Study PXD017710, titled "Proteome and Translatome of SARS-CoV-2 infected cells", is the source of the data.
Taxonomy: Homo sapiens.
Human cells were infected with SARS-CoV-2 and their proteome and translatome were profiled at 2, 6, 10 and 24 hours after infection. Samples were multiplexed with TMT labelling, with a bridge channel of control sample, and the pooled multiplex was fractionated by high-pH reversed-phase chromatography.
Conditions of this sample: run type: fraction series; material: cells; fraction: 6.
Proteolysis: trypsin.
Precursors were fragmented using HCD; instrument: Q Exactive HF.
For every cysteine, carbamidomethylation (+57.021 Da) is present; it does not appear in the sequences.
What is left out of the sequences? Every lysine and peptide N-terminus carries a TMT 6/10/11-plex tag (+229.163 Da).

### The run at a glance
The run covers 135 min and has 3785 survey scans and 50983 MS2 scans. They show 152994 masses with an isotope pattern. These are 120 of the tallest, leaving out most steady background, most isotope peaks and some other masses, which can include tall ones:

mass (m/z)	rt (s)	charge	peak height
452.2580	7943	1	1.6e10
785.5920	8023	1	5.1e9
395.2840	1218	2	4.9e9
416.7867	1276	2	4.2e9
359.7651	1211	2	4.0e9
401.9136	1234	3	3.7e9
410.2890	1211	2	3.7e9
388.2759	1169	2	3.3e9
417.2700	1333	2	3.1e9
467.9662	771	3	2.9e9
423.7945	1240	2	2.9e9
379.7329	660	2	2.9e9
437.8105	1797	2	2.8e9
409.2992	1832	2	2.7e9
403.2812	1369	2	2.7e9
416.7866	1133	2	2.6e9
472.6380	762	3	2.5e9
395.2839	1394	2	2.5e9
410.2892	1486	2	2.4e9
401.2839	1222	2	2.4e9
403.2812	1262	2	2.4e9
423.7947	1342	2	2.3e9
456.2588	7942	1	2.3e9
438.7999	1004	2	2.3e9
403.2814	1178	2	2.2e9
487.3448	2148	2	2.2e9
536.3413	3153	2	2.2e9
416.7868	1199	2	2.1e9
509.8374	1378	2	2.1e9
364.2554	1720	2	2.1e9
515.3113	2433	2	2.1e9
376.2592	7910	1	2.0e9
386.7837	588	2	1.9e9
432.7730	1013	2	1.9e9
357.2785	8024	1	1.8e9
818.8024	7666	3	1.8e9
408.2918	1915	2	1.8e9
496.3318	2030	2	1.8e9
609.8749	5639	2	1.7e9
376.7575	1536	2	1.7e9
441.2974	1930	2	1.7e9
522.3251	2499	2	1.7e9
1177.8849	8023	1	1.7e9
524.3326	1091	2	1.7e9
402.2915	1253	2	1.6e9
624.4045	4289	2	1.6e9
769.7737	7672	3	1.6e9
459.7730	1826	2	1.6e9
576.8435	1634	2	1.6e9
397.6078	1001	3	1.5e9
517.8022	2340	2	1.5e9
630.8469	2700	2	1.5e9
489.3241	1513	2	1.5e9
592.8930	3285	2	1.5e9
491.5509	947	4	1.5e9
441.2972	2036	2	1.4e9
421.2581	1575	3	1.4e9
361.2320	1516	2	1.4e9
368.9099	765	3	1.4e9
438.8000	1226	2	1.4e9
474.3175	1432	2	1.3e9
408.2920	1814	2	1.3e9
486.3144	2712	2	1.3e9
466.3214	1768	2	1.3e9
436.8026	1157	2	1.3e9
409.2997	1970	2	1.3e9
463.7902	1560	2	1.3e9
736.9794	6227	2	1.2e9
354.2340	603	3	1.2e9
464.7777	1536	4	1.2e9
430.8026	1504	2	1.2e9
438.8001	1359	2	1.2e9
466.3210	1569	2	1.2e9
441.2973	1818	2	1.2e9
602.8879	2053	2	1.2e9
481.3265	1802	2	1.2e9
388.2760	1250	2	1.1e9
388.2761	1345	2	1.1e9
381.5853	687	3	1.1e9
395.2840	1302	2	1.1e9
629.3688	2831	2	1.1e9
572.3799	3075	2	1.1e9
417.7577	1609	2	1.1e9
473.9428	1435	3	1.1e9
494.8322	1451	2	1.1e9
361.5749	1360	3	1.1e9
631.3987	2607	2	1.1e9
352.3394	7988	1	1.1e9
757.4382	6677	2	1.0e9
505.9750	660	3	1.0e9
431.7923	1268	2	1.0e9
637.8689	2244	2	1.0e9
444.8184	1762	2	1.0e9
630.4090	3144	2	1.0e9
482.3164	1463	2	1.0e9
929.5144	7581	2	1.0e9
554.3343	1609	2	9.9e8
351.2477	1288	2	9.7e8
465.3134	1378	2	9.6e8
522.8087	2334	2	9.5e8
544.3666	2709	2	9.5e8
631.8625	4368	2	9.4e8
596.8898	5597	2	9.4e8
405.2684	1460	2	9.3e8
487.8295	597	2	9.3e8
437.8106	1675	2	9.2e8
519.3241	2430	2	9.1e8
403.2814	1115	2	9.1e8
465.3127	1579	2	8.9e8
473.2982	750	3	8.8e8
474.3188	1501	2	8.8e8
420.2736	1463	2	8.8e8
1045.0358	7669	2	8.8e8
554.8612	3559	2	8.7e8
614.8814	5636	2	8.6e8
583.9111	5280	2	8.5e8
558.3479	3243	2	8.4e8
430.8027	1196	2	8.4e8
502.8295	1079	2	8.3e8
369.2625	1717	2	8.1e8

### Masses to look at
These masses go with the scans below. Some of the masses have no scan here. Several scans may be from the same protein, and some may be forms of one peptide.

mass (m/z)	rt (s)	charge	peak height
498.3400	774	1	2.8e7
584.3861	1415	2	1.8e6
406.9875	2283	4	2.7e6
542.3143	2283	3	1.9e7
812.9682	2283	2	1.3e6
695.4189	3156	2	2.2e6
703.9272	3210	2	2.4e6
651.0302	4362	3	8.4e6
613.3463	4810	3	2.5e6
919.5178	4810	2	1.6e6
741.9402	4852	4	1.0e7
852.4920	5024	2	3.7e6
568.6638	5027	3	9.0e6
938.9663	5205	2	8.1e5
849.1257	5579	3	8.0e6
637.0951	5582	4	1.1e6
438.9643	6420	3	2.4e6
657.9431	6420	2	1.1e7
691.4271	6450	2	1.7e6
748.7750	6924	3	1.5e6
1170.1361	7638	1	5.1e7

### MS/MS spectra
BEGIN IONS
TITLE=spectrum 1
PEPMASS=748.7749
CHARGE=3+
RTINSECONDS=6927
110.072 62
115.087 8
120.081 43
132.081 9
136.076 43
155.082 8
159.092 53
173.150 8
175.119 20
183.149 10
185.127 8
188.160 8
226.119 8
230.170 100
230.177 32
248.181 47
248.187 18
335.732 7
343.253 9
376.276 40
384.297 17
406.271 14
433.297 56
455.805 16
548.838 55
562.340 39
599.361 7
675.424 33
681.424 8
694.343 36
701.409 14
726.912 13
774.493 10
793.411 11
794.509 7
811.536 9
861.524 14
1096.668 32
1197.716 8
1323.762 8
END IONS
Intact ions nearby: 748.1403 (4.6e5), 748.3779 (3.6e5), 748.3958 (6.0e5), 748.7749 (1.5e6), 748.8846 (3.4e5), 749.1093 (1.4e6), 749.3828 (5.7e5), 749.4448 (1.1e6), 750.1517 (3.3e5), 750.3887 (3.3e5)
Interpreted peaks: 376.276 -> y1; 433.297 -> y2; 562.340 -> y3; 675.424 -> y4; 774.493 -> y5; 861.524 -> y6; 811.536 -> b5; 406.271 -> b5++; 455.805 -> b6++; 1096.668 -> b8; 548.838 -> b8++; 1197.716 -> b9; 599.361 -> b9++; 681.424 -> b4-NH3; 794.509 -> b5-NH3; 726.912 -> b11-H2O++; 159.092 -> Imm-W; 230.170 -> whole tag
Assignment: RAQILVADTWSVLEGK
How sure: very high
Other contenders: nothing close
Protein: Queuosine 5'-phosphate N-glycosylase/hydrolase (QNG1, Q5T6V5)

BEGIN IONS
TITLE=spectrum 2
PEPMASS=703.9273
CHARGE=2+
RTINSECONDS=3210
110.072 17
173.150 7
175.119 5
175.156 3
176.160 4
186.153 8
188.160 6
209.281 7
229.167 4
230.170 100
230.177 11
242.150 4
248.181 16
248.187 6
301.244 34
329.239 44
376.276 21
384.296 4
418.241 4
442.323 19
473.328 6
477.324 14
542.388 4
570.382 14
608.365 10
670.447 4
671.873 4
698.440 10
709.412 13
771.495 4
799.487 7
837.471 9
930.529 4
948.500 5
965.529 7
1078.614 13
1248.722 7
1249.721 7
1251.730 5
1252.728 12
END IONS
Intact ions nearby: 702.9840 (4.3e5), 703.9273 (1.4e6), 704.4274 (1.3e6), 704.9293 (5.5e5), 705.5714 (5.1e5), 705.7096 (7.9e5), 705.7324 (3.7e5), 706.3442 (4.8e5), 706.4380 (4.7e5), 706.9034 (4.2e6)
Interpreted peaks: 376.276 -> y1; 477.324 -> y2; 608.365 -> y3; 709.412 -> y4; 837.471 -> y5; 965.529 -> y6; 1078.614 -> y7; 329.239 -> b1; 442.323 -> b2; 570.382 -> b3; 698.440 -> b4; 799.487 -> b5; 930.529 -> b6; 948.500 -> y6-NH3; 301.244 -> a1; 542.388 -> a3; 670.447 -> a4; 771.495 -> a5; 242.150 -> LQ internal; 230.170 -> whole tag
Assignment: VLQQTMTK
How sure: very high
Other contenders: nothing close
Protein: Mitochondrial genome maintenance exonuclease 1 (MGME1, Q9BQP7)

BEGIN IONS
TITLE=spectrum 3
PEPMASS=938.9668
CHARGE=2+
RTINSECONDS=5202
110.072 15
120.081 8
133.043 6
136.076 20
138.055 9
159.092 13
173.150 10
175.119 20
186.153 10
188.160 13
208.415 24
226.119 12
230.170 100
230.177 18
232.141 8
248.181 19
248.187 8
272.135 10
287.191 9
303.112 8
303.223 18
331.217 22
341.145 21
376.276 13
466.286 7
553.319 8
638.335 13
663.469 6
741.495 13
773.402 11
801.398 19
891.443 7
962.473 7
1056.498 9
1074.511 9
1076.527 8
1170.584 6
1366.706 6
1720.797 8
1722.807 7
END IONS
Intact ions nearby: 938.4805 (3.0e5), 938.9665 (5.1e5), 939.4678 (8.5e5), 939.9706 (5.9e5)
Interpreted peaks: 175.119 -> y1; 1076.527 -> y9; 331.217 -> b1; 638.335 -> b4; 801.398 -> b5; 1074.511 -> b7; 272.135 -> y2-NH3; 1056.498 -> b7-H2O; 303.223 -> a1; 466.286 -> a2; 553.319 -> a3; 773.402 -> a5; 303.112 -> CAA internal; 133.043 -> Imm-C(cam); 136.076 -> Imm-Y; 159.092 -> Imm-W; 230.170 -> whole tag
Assignment: TYSGYWSLCAAVNR
How sure: high
Other contenders: nothing close
Protein: Queuosine 5'-phosphate N-glycosylase/hydrolase (QNG1, Q5T6V5)

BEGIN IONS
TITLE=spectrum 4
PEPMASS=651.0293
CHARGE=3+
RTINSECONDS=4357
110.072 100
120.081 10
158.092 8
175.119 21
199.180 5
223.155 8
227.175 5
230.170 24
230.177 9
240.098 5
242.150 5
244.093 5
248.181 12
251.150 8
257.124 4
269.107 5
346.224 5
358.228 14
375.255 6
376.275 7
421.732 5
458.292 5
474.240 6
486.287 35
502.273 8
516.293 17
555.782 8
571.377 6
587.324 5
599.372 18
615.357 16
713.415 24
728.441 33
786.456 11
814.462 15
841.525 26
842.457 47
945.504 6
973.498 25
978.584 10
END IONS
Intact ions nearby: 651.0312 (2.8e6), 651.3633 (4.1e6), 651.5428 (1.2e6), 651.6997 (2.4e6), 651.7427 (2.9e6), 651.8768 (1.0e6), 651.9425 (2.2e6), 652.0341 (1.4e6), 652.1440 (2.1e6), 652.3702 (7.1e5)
Interpreted peaks: 175.119 -> y1; 502.273 -> y4; 615.357 -> y5; 728.441 -> y6; 841.525 -> y7; 978.584 -> y8; 358.228 -> b1; 486.287 -> b2; 599.372 -> b3; 713.415 -> b4; 842.457 -> b5; 973.498 -> b6; 555.782 -> b7++; 158.092 -> y1-NH3; 458.292 -> a2; 571.377 -> a3; 814.462 -> a5; 945.504 -> a6; 199.180 -> LL-CO internal; 223.155 -> HL-CO internal; 227.175 -> LL internal; 242.150 -> QI internal; 244.093 -> NE internal; 251.150 -> HL internal; 257.124 -> QQ internal; 269.107 -> MH internal; 110.072 -> Imm-H; 230.170 -> whole tag
Assignment: QQINEMHLLIQQAR
How sure: very high
Other contenders: nothing close
Protein: Exosome complex component 10 (EXOSC10, Q01780)

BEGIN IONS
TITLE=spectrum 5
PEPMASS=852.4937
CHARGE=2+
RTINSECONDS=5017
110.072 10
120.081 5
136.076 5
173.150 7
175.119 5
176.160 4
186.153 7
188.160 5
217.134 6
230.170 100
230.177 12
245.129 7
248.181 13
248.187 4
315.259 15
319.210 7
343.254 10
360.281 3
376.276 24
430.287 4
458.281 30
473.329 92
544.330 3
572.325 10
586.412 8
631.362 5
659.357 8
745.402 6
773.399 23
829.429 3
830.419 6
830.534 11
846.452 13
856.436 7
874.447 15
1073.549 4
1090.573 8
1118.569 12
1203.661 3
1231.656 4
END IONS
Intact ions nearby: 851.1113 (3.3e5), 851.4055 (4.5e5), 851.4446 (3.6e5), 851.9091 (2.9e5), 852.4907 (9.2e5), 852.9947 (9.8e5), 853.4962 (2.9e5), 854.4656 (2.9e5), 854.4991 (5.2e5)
Interpreted peaks: 376.276 -> y1; 473.329 -> y2; 586.412 -> y3; 830.534 -> y5; 343.254 -> b1; 458.281 -> b2; 572.325 -> b3; 659.357 -> b4; 773.399 -> b5; 874.447 -> b6; 1118.569 -> b8; 1231.656 -> b9; 856.436 -> b6-H2O; 315.259 -> a1; 430.287 -> a2; 544.330 -> a3; 631.362 -> a4; 745.402 -> a5; 846.452 -> a6; 1090.573 -> a8; 1203.661 -> a9; 217.134 -> PF-CO internal; 245.129 -> PF internal; 120.081 -> Imm-F; 230.170 -> whole tag
Assignment: IDNSNTPFLPK
How sure: very high
Other contenders: nothing close
Protein: Exosome complex component 10 (EXOSC10, Q01780)

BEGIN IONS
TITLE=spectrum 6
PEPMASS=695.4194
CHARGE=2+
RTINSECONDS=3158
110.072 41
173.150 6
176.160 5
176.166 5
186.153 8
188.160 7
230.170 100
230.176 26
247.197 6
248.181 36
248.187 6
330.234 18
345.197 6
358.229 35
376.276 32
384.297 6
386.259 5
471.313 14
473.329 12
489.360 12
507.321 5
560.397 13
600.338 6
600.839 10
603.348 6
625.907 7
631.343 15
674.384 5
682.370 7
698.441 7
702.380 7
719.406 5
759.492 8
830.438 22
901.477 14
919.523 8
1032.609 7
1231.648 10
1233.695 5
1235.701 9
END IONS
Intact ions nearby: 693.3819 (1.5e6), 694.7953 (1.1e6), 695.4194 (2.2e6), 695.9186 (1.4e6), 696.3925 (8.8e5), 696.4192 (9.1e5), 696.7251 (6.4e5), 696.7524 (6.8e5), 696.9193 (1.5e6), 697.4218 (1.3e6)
Interpreted peaks: 376.276 -> y1; 489.360 -> y2; 560.397 -> y3; 759.492 -> y5; 919.523 -> y6; 1032.609 -> y7; 358.229 -> b1; 471.313 -> b2; 631.343 -> b3; 702.380 -> b4; 830.438 -> b5; 901.477 -> b6; 330.234 -> a1; 603.348 -> a3; 674.384 -> a4; 230.170 -> whole tag
Assignment: QLCAQALK
How sure: very high
Other contenders: nothing close
Protein: Mitochondrial enolase superfamily member 1 (ENOSF1, Q7L5Y1)

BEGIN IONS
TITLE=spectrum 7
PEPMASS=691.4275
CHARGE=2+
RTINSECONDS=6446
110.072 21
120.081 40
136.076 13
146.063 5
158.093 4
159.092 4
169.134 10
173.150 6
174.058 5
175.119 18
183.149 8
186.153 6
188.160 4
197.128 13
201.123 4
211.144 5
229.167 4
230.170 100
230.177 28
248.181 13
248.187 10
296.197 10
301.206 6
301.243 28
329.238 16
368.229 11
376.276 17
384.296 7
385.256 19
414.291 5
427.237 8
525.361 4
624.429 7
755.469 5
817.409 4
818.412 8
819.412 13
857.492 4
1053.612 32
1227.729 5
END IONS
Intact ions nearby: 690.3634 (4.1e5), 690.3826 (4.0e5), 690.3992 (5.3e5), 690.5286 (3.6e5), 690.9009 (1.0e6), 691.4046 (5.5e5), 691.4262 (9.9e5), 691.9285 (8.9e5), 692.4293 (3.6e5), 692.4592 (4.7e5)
Interpreted peaks: 175.119 -> y1; 385.256 -> y3; 857.492 -> y7; 1053.612 -> y9; 329.238 -> b1; 525.361 -> b3; 624.429 -> b4; 755.469 -> b5; 158.093 -> y1-NH3; 368.229 -> y3-NH3; 301.243 -> a1; 296.197 -> PVV internal; 427.237 -> PVVM internal; 230.170 -> whole tag
Assignment: VPVVMLEPIR
How sure: very high
Other contenders: nothing close
Protein: Transcription intermediary factor 1-alpha (TRIM24, O15164)

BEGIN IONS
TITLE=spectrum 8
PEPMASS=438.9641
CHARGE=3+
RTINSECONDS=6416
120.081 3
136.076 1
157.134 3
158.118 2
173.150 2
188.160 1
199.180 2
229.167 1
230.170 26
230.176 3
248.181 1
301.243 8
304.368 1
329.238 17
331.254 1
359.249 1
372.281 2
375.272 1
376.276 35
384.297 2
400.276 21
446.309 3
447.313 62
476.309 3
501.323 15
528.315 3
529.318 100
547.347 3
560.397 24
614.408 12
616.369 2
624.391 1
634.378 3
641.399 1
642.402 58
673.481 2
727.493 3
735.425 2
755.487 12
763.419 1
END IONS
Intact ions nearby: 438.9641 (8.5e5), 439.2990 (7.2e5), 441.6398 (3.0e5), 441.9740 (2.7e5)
Interpreted peaks: 376.276 -> y1; 447.313 -> y2; 560.397 -> y3; 673.481 -> y4; 329.238 -> b1; 400.276 -> b2; 529.318 -> b3; 642.402 -> b4; 755.487 -> b5; 359.249 -> y1-NH3; 624.391 -> b4-H2O; 301.243 -> a1; 372.281 -> a2; 501.323 -> a3; 614.408 -> a4; 727.493 -> a5; 230.170 -> whole tag
Assignment: VAELLLAK
How sure: very high
Other contenders: nothing close
Protein: Queuosine 5'-phosphate N-glycosylase/hydrolase (QNG1, Q5T6V5)

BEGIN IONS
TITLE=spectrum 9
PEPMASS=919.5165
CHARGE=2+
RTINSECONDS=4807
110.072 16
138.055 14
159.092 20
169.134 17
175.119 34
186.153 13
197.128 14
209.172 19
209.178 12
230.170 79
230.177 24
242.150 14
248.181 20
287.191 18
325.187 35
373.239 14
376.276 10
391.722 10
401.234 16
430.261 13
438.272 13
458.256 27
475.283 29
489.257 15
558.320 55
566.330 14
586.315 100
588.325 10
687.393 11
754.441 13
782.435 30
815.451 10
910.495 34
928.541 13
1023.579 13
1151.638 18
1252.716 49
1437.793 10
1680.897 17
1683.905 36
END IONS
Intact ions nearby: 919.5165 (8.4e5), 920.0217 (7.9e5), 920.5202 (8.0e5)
Interpreted peaks: 175.119 -> y1; 489.257 -> y3; 588.325 -> y4; 687.393 -> y5; 815.451 -> y6; 928.541 -> y7; 1252.716 -> y10; 1437.793 -> y12; 287.191 -> b1; 401.234 -> b2; 458.256 -> b3; 586.315 -> b4; 782.435 -> b6; 910.495 -> b7; 1023.579 -> b8; 1151.638 -> b9; 373.239 -> a2; 430.261 -> a3; 558.320 -> a4; 754.441 -> a6; 169.134 -> PV-CO internal; 197.128 -> PV internal; 242.150 -> QL internal; 325.187 -> QPV internal; 438.272 -> PVQL internal; 566.330 -> PVQLQ internal; 159.092 -> Imm-W; 230.170 -> whole tag
Assignment: GNGQPVQLQVVWQR
How sure: very high
Other contenders: nothing close
Protein: Exosome complex component 10 (EXOSC10, Q01780)

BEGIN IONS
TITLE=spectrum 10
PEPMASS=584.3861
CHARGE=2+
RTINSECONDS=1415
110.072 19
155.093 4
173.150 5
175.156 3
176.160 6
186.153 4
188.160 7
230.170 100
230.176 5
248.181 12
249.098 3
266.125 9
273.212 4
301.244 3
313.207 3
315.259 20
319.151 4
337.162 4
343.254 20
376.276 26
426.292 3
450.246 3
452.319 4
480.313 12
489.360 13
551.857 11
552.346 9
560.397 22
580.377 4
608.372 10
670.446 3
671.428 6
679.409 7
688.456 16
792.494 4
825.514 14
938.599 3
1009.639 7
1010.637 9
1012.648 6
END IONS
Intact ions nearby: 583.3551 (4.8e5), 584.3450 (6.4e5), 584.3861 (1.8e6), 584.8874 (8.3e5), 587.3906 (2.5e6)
Interpreted peaks: 376.276 -> y1; 489.360 -> y2; 560.397 -> y3; 608.372 -> b4; 679.409 -> b5; 792.494 -> b6; 273.212 -> a1; 580.377 -> a4; 110.072 -> Imm-H; 230.170 -> whole tag
Assignment: AHLGALK
How sure: moderate
Other contenders: nothing close
Protein: Queuosine 5'-phosphate N-glycosylase/hydrolase (QNG1, Q5T6V5) (or a close relative), if the peptide is right

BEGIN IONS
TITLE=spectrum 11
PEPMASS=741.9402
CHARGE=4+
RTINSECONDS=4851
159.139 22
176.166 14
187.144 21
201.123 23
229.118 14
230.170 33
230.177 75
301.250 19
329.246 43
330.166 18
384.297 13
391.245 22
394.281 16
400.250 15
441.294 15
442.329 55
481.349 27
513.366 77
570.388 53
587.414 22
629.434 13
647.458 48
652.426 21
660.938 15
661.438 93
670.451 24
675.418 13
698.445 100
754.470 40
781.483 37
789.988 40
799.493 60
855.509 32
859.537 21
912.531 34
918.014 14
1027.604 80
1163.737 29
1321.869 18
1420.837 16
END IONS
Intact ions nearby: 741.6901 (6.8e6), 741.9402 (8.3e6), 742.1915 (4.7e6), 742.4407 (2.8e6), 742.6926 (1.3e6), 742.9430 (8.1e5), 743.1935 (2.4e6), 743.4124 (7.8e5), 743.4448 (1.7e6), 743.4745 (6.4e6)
Interpreted peaks: 442.329 -> b2; 570.388 -> b3; 698.445 -> b4; 799.493 -> b5; 781.483 -> b5-H2O; 912.531 -> b6-H2O; 230.170 -> whole tag
Assignment: VLQQTMTKQ(deam)QVFLLERWK
How sure: very low
Other contenders: VLQQTMTKQQ(deam)VFLLERWK (very low)
Protein: Mitochondrial genome maintenance exonuclease 1 (MGME1, Q9BQP7), if the peptide is right

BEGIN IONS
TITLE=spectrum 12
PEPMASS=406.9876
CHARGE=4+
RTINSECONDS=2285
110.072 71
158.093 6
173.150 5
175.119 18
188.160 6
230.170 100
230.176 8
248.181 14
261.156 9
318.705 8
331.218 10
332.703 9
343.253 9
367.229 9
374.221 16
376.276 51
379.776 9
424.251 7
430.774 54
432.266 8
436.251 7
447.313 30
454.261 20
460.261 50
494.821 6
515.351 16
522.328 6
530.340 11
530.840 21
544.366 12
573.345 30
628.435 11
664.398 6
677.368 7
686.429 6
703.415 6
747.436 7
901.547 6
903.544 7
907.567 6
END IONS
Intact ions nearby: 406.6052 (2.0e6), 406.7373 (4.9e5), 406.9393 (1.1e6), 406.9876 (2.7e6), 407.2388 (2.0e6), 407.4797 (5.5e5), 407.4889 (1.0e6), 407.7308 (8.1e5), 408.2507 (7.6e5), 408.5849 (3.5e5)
Interpreted peaks: 376.276 -> y1; 447.313 -> y2; 544.366 -> y3; 367.229 -> b1; 454.261 -> b2; 664.398 -> b4; 332.703 -> b4++; 436.251 -> b2-H2O; 747.436 -> b5-H2O; 374.221 -> b5-H2O++; 110.072 -> Imm-H; 230.170 -> whole tag
Assignment: HSPLTQMGPAK
How sure: very high
Other contenders: nothing close
Protein: Small ribosomal subunit protein bS1m (MRPS28, Q9Y2Q9)

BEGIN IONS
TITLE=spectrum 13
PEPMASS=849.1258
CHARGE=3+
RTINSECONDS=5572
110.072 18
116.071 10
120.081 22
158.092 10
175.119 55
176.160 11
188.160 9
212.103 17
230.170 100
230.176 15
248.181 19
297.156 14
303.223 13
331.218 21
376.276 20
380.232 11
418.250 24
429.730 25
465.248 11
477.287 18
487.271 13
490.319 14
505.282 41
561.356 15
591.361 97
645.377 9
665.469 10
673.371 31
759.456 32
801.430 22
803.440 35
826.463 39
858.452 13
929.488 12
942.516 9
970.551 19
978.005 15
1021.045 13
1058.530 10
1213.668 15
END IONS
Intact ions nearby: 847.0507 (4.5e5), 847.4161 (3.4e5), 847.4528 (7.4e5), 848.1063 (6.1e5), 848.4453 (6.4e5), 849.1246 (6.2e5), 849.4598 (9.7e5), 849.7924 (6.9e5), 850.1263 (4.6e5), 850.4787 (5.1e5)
Interpreted peaks: 175.119 -> y1; 591.361 -> y5; 803.440 -> y7; 1021.045 -> y20++; 331.218 -> b1; 418.250 -> b2; 505.282 -> b3; 673.371 -> b5; 801.430 -> b6; 858.452 -> b7; 929.488 -> b8; 1058.530 -> b9; 978.005 -> b18++; 158.092 -> y1-NH3; 942.516 -> y8-NH3; 1213.668 -> y11-NH3; 487.271 -> b3-H2O; 303.223 -> a1; 477.287 -> a3; 645.377 -> a5; 297.156 -> PAQ internal; 120.081 -> Imm-F; 230.170 -> whole tag
Assignment: TSSPAQGAEASVSALRPDLGFVR
How sure: very high
Other contenders: nothing close
Protein: Plasmolipin (PLLP, Q9Y342)

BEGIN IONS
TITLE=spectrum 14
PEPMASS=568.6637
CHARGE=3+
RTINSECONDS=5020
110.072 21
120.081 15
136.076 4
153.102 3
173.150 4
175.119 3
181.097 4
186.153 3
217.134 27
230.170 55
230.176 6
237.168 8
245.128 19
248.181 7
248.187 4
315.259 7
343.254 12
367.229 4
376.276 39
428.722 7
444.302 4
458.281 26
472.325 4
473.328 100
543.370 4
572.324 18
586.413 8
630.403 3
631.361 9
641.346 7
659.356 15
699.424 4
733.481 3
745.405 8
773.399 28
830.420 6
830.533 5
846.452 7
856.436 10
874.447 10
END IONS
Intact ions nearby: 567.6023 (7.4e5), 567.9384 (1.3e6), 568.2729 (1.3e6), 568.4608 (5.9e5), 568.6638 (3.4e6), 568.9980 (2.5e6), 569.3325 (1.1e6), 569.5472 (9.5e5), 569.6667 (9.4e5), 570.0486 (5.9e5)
The same neutral mass as scan 5, in a different charge state and at about the same time. The peaks in common include scan 5's b3, b4, b5, b6, y1, y2, y3 and y5.
Interpreted peaks: 376.276 -> y1; 473.328 -> y2; 237.168 -> y2++; 586.413 -> y3; 733.481 -> y4; 830.533 -> y5; 343.254 -> b1; 458.281 -> b2; 572.324 -> b3; 659.356 -> b4; 773.399 -> b5; 874.447 -> b6; 641.346 -> b4-H2O; 856.436 -> b6-H2O; 315.259 -> a1; 631.361 -> a4; 745.405 -> a5; 846.452 -> a6; 217.134 -> PF-CO internal; 245.128 -> PF internal; 120.081 -> Imm-F; 230.170 -> whole tag
Assignment: IDNSNTPFLPK
How sure: very high
Other contenders: nothing close
Protein: Exosome complex component 10 (EXOSC10, Q01780)

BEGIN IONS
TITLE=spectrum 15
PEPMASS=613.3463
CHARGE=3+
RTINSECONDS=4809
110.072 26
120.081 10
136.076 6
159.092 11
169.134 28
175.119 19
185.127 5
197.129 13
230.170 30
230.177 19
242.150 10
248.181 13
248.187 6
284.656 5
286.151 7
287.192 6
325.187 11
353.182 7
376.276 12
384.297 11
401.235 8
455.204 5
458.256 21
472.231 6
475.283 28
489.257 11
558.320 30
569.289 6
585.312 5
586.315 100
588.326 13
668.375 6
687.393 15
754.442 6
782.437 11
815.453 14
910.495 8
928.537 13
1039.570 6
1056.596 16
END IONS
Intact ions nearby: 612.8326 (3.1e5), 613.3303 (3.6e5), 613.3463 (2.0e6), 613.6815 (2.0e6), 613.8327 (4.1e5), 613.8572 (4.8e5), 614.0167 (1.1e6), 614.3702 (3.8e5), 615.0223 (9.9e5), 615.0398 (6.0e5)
Same neutral mass as scan 9, in a different charge state and at about the same time. Shared peaks include scan 9's b6, b7, y1, y3, y4, y5, y6 and y7.
Interpreted peaks: 175.119 -> y1; 489.257 -> y3; 588.326 -> y4; 687.393 -> y5; 815.453 -> y6; 928.537 -> y7; 1056.596 -> y8; 287.192 -> b1; 401.235 -> b2; 458.256 -> b3; 586.315 -> b4; 782.437 -> b6; 910.495 -> b7; 286.151 -> y2-NH3; 472.231 -> y3-NH3; 1039.570 -> y8-NH3; 569.289 -> b4-NH3; 558.320 -> a4; 754.442 -> a6; 169.134 -> PV-CO internal; 197.129 -> PV internal; 242.150 -> QL internal; 325.187 -> QPV internal; 159.092 -> Imm-W; 230.170 -> whole tag
Assignment: GNGQPVQLQVVWQR
How sure: very high
Other contenders: nothing close
Protein: Exosome complex component 10 (EXOSC10, Q01780)

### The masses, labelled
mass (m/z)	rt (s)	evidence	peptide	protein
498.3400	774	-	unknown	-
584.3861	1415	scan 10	AHLGALK (uncertain)	QNG1 (or a close relative), if the peptide is right
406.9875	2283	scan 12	HSPLTQMGPAK	MRPS28
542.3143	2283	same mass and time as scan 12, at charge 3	HSPLTQMGPAK	MRPS28
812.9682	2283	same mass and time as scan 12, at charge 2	HSPLTQMGPAK	MRPS28
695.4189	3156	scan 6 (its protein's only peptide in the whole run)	QLCAQALK	ENOSF1 (rests on one peptide)
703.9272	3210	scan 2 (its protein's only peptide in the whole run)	VLQQTMTK	MGME1 (rests on one peptide)
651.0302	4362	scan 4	QQINEMHLLIQQAR	EXOSC10
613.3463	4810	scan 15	GNGQPVQLQVVWQR	EXOSC10
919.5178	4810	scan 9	GNGQPVQLQVVWQR	EXOSC10
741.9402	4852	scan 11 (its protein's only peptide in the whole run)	VLQQTMTKQ(deam)QVFLLERWK (only a guess)	MGME1, if the peptide is right (rests on one peptide)
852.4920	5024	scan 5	IDNSNTPFLPK	EXOSC10
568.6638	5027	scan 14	IDNSNTPFLPK	EXOSC10
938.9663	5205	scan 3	TYSGYWSLCAAVNR	QNG1
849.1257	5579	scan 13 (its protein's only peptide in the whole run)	TSSPAQGAEASVSALRPDLGFVR	PLLP (rests on one peptide)
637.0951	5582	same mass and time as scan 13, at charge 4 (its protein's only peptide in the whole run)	TSSPAQGAEASVSALRPDLGFVR	PLLP (rests on one peptide)
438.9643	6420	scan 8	VAELLLAK	QNG1
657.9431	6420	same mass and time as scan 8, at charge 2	VAELLLAK	QNG1
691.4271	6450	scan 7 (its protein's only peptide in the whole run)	VPVVMLEPIR	TRIM24 (rests on one peptide)
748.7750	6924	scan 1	RAQILVADTWSVLEGK	QNG1
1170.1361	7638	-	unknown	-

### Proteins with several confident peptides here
- Scans 1, 3 and 8: 3 peptides of Queuosine 5'-phosphate N-glycosylase/hydrolase (QNG1, Q5T6V5). These scans cover residues 31-38, 95-108 and 208-223 of its 341 residues. Scan 10 may belong here too.
- Scans 4, 5, 9, 14 and 15: 3 peptides of Exosome complex component 10 (EXOSC10, Q01780). These scans cover residues 191-201, 459-472 and 564-577 of its 885 residues.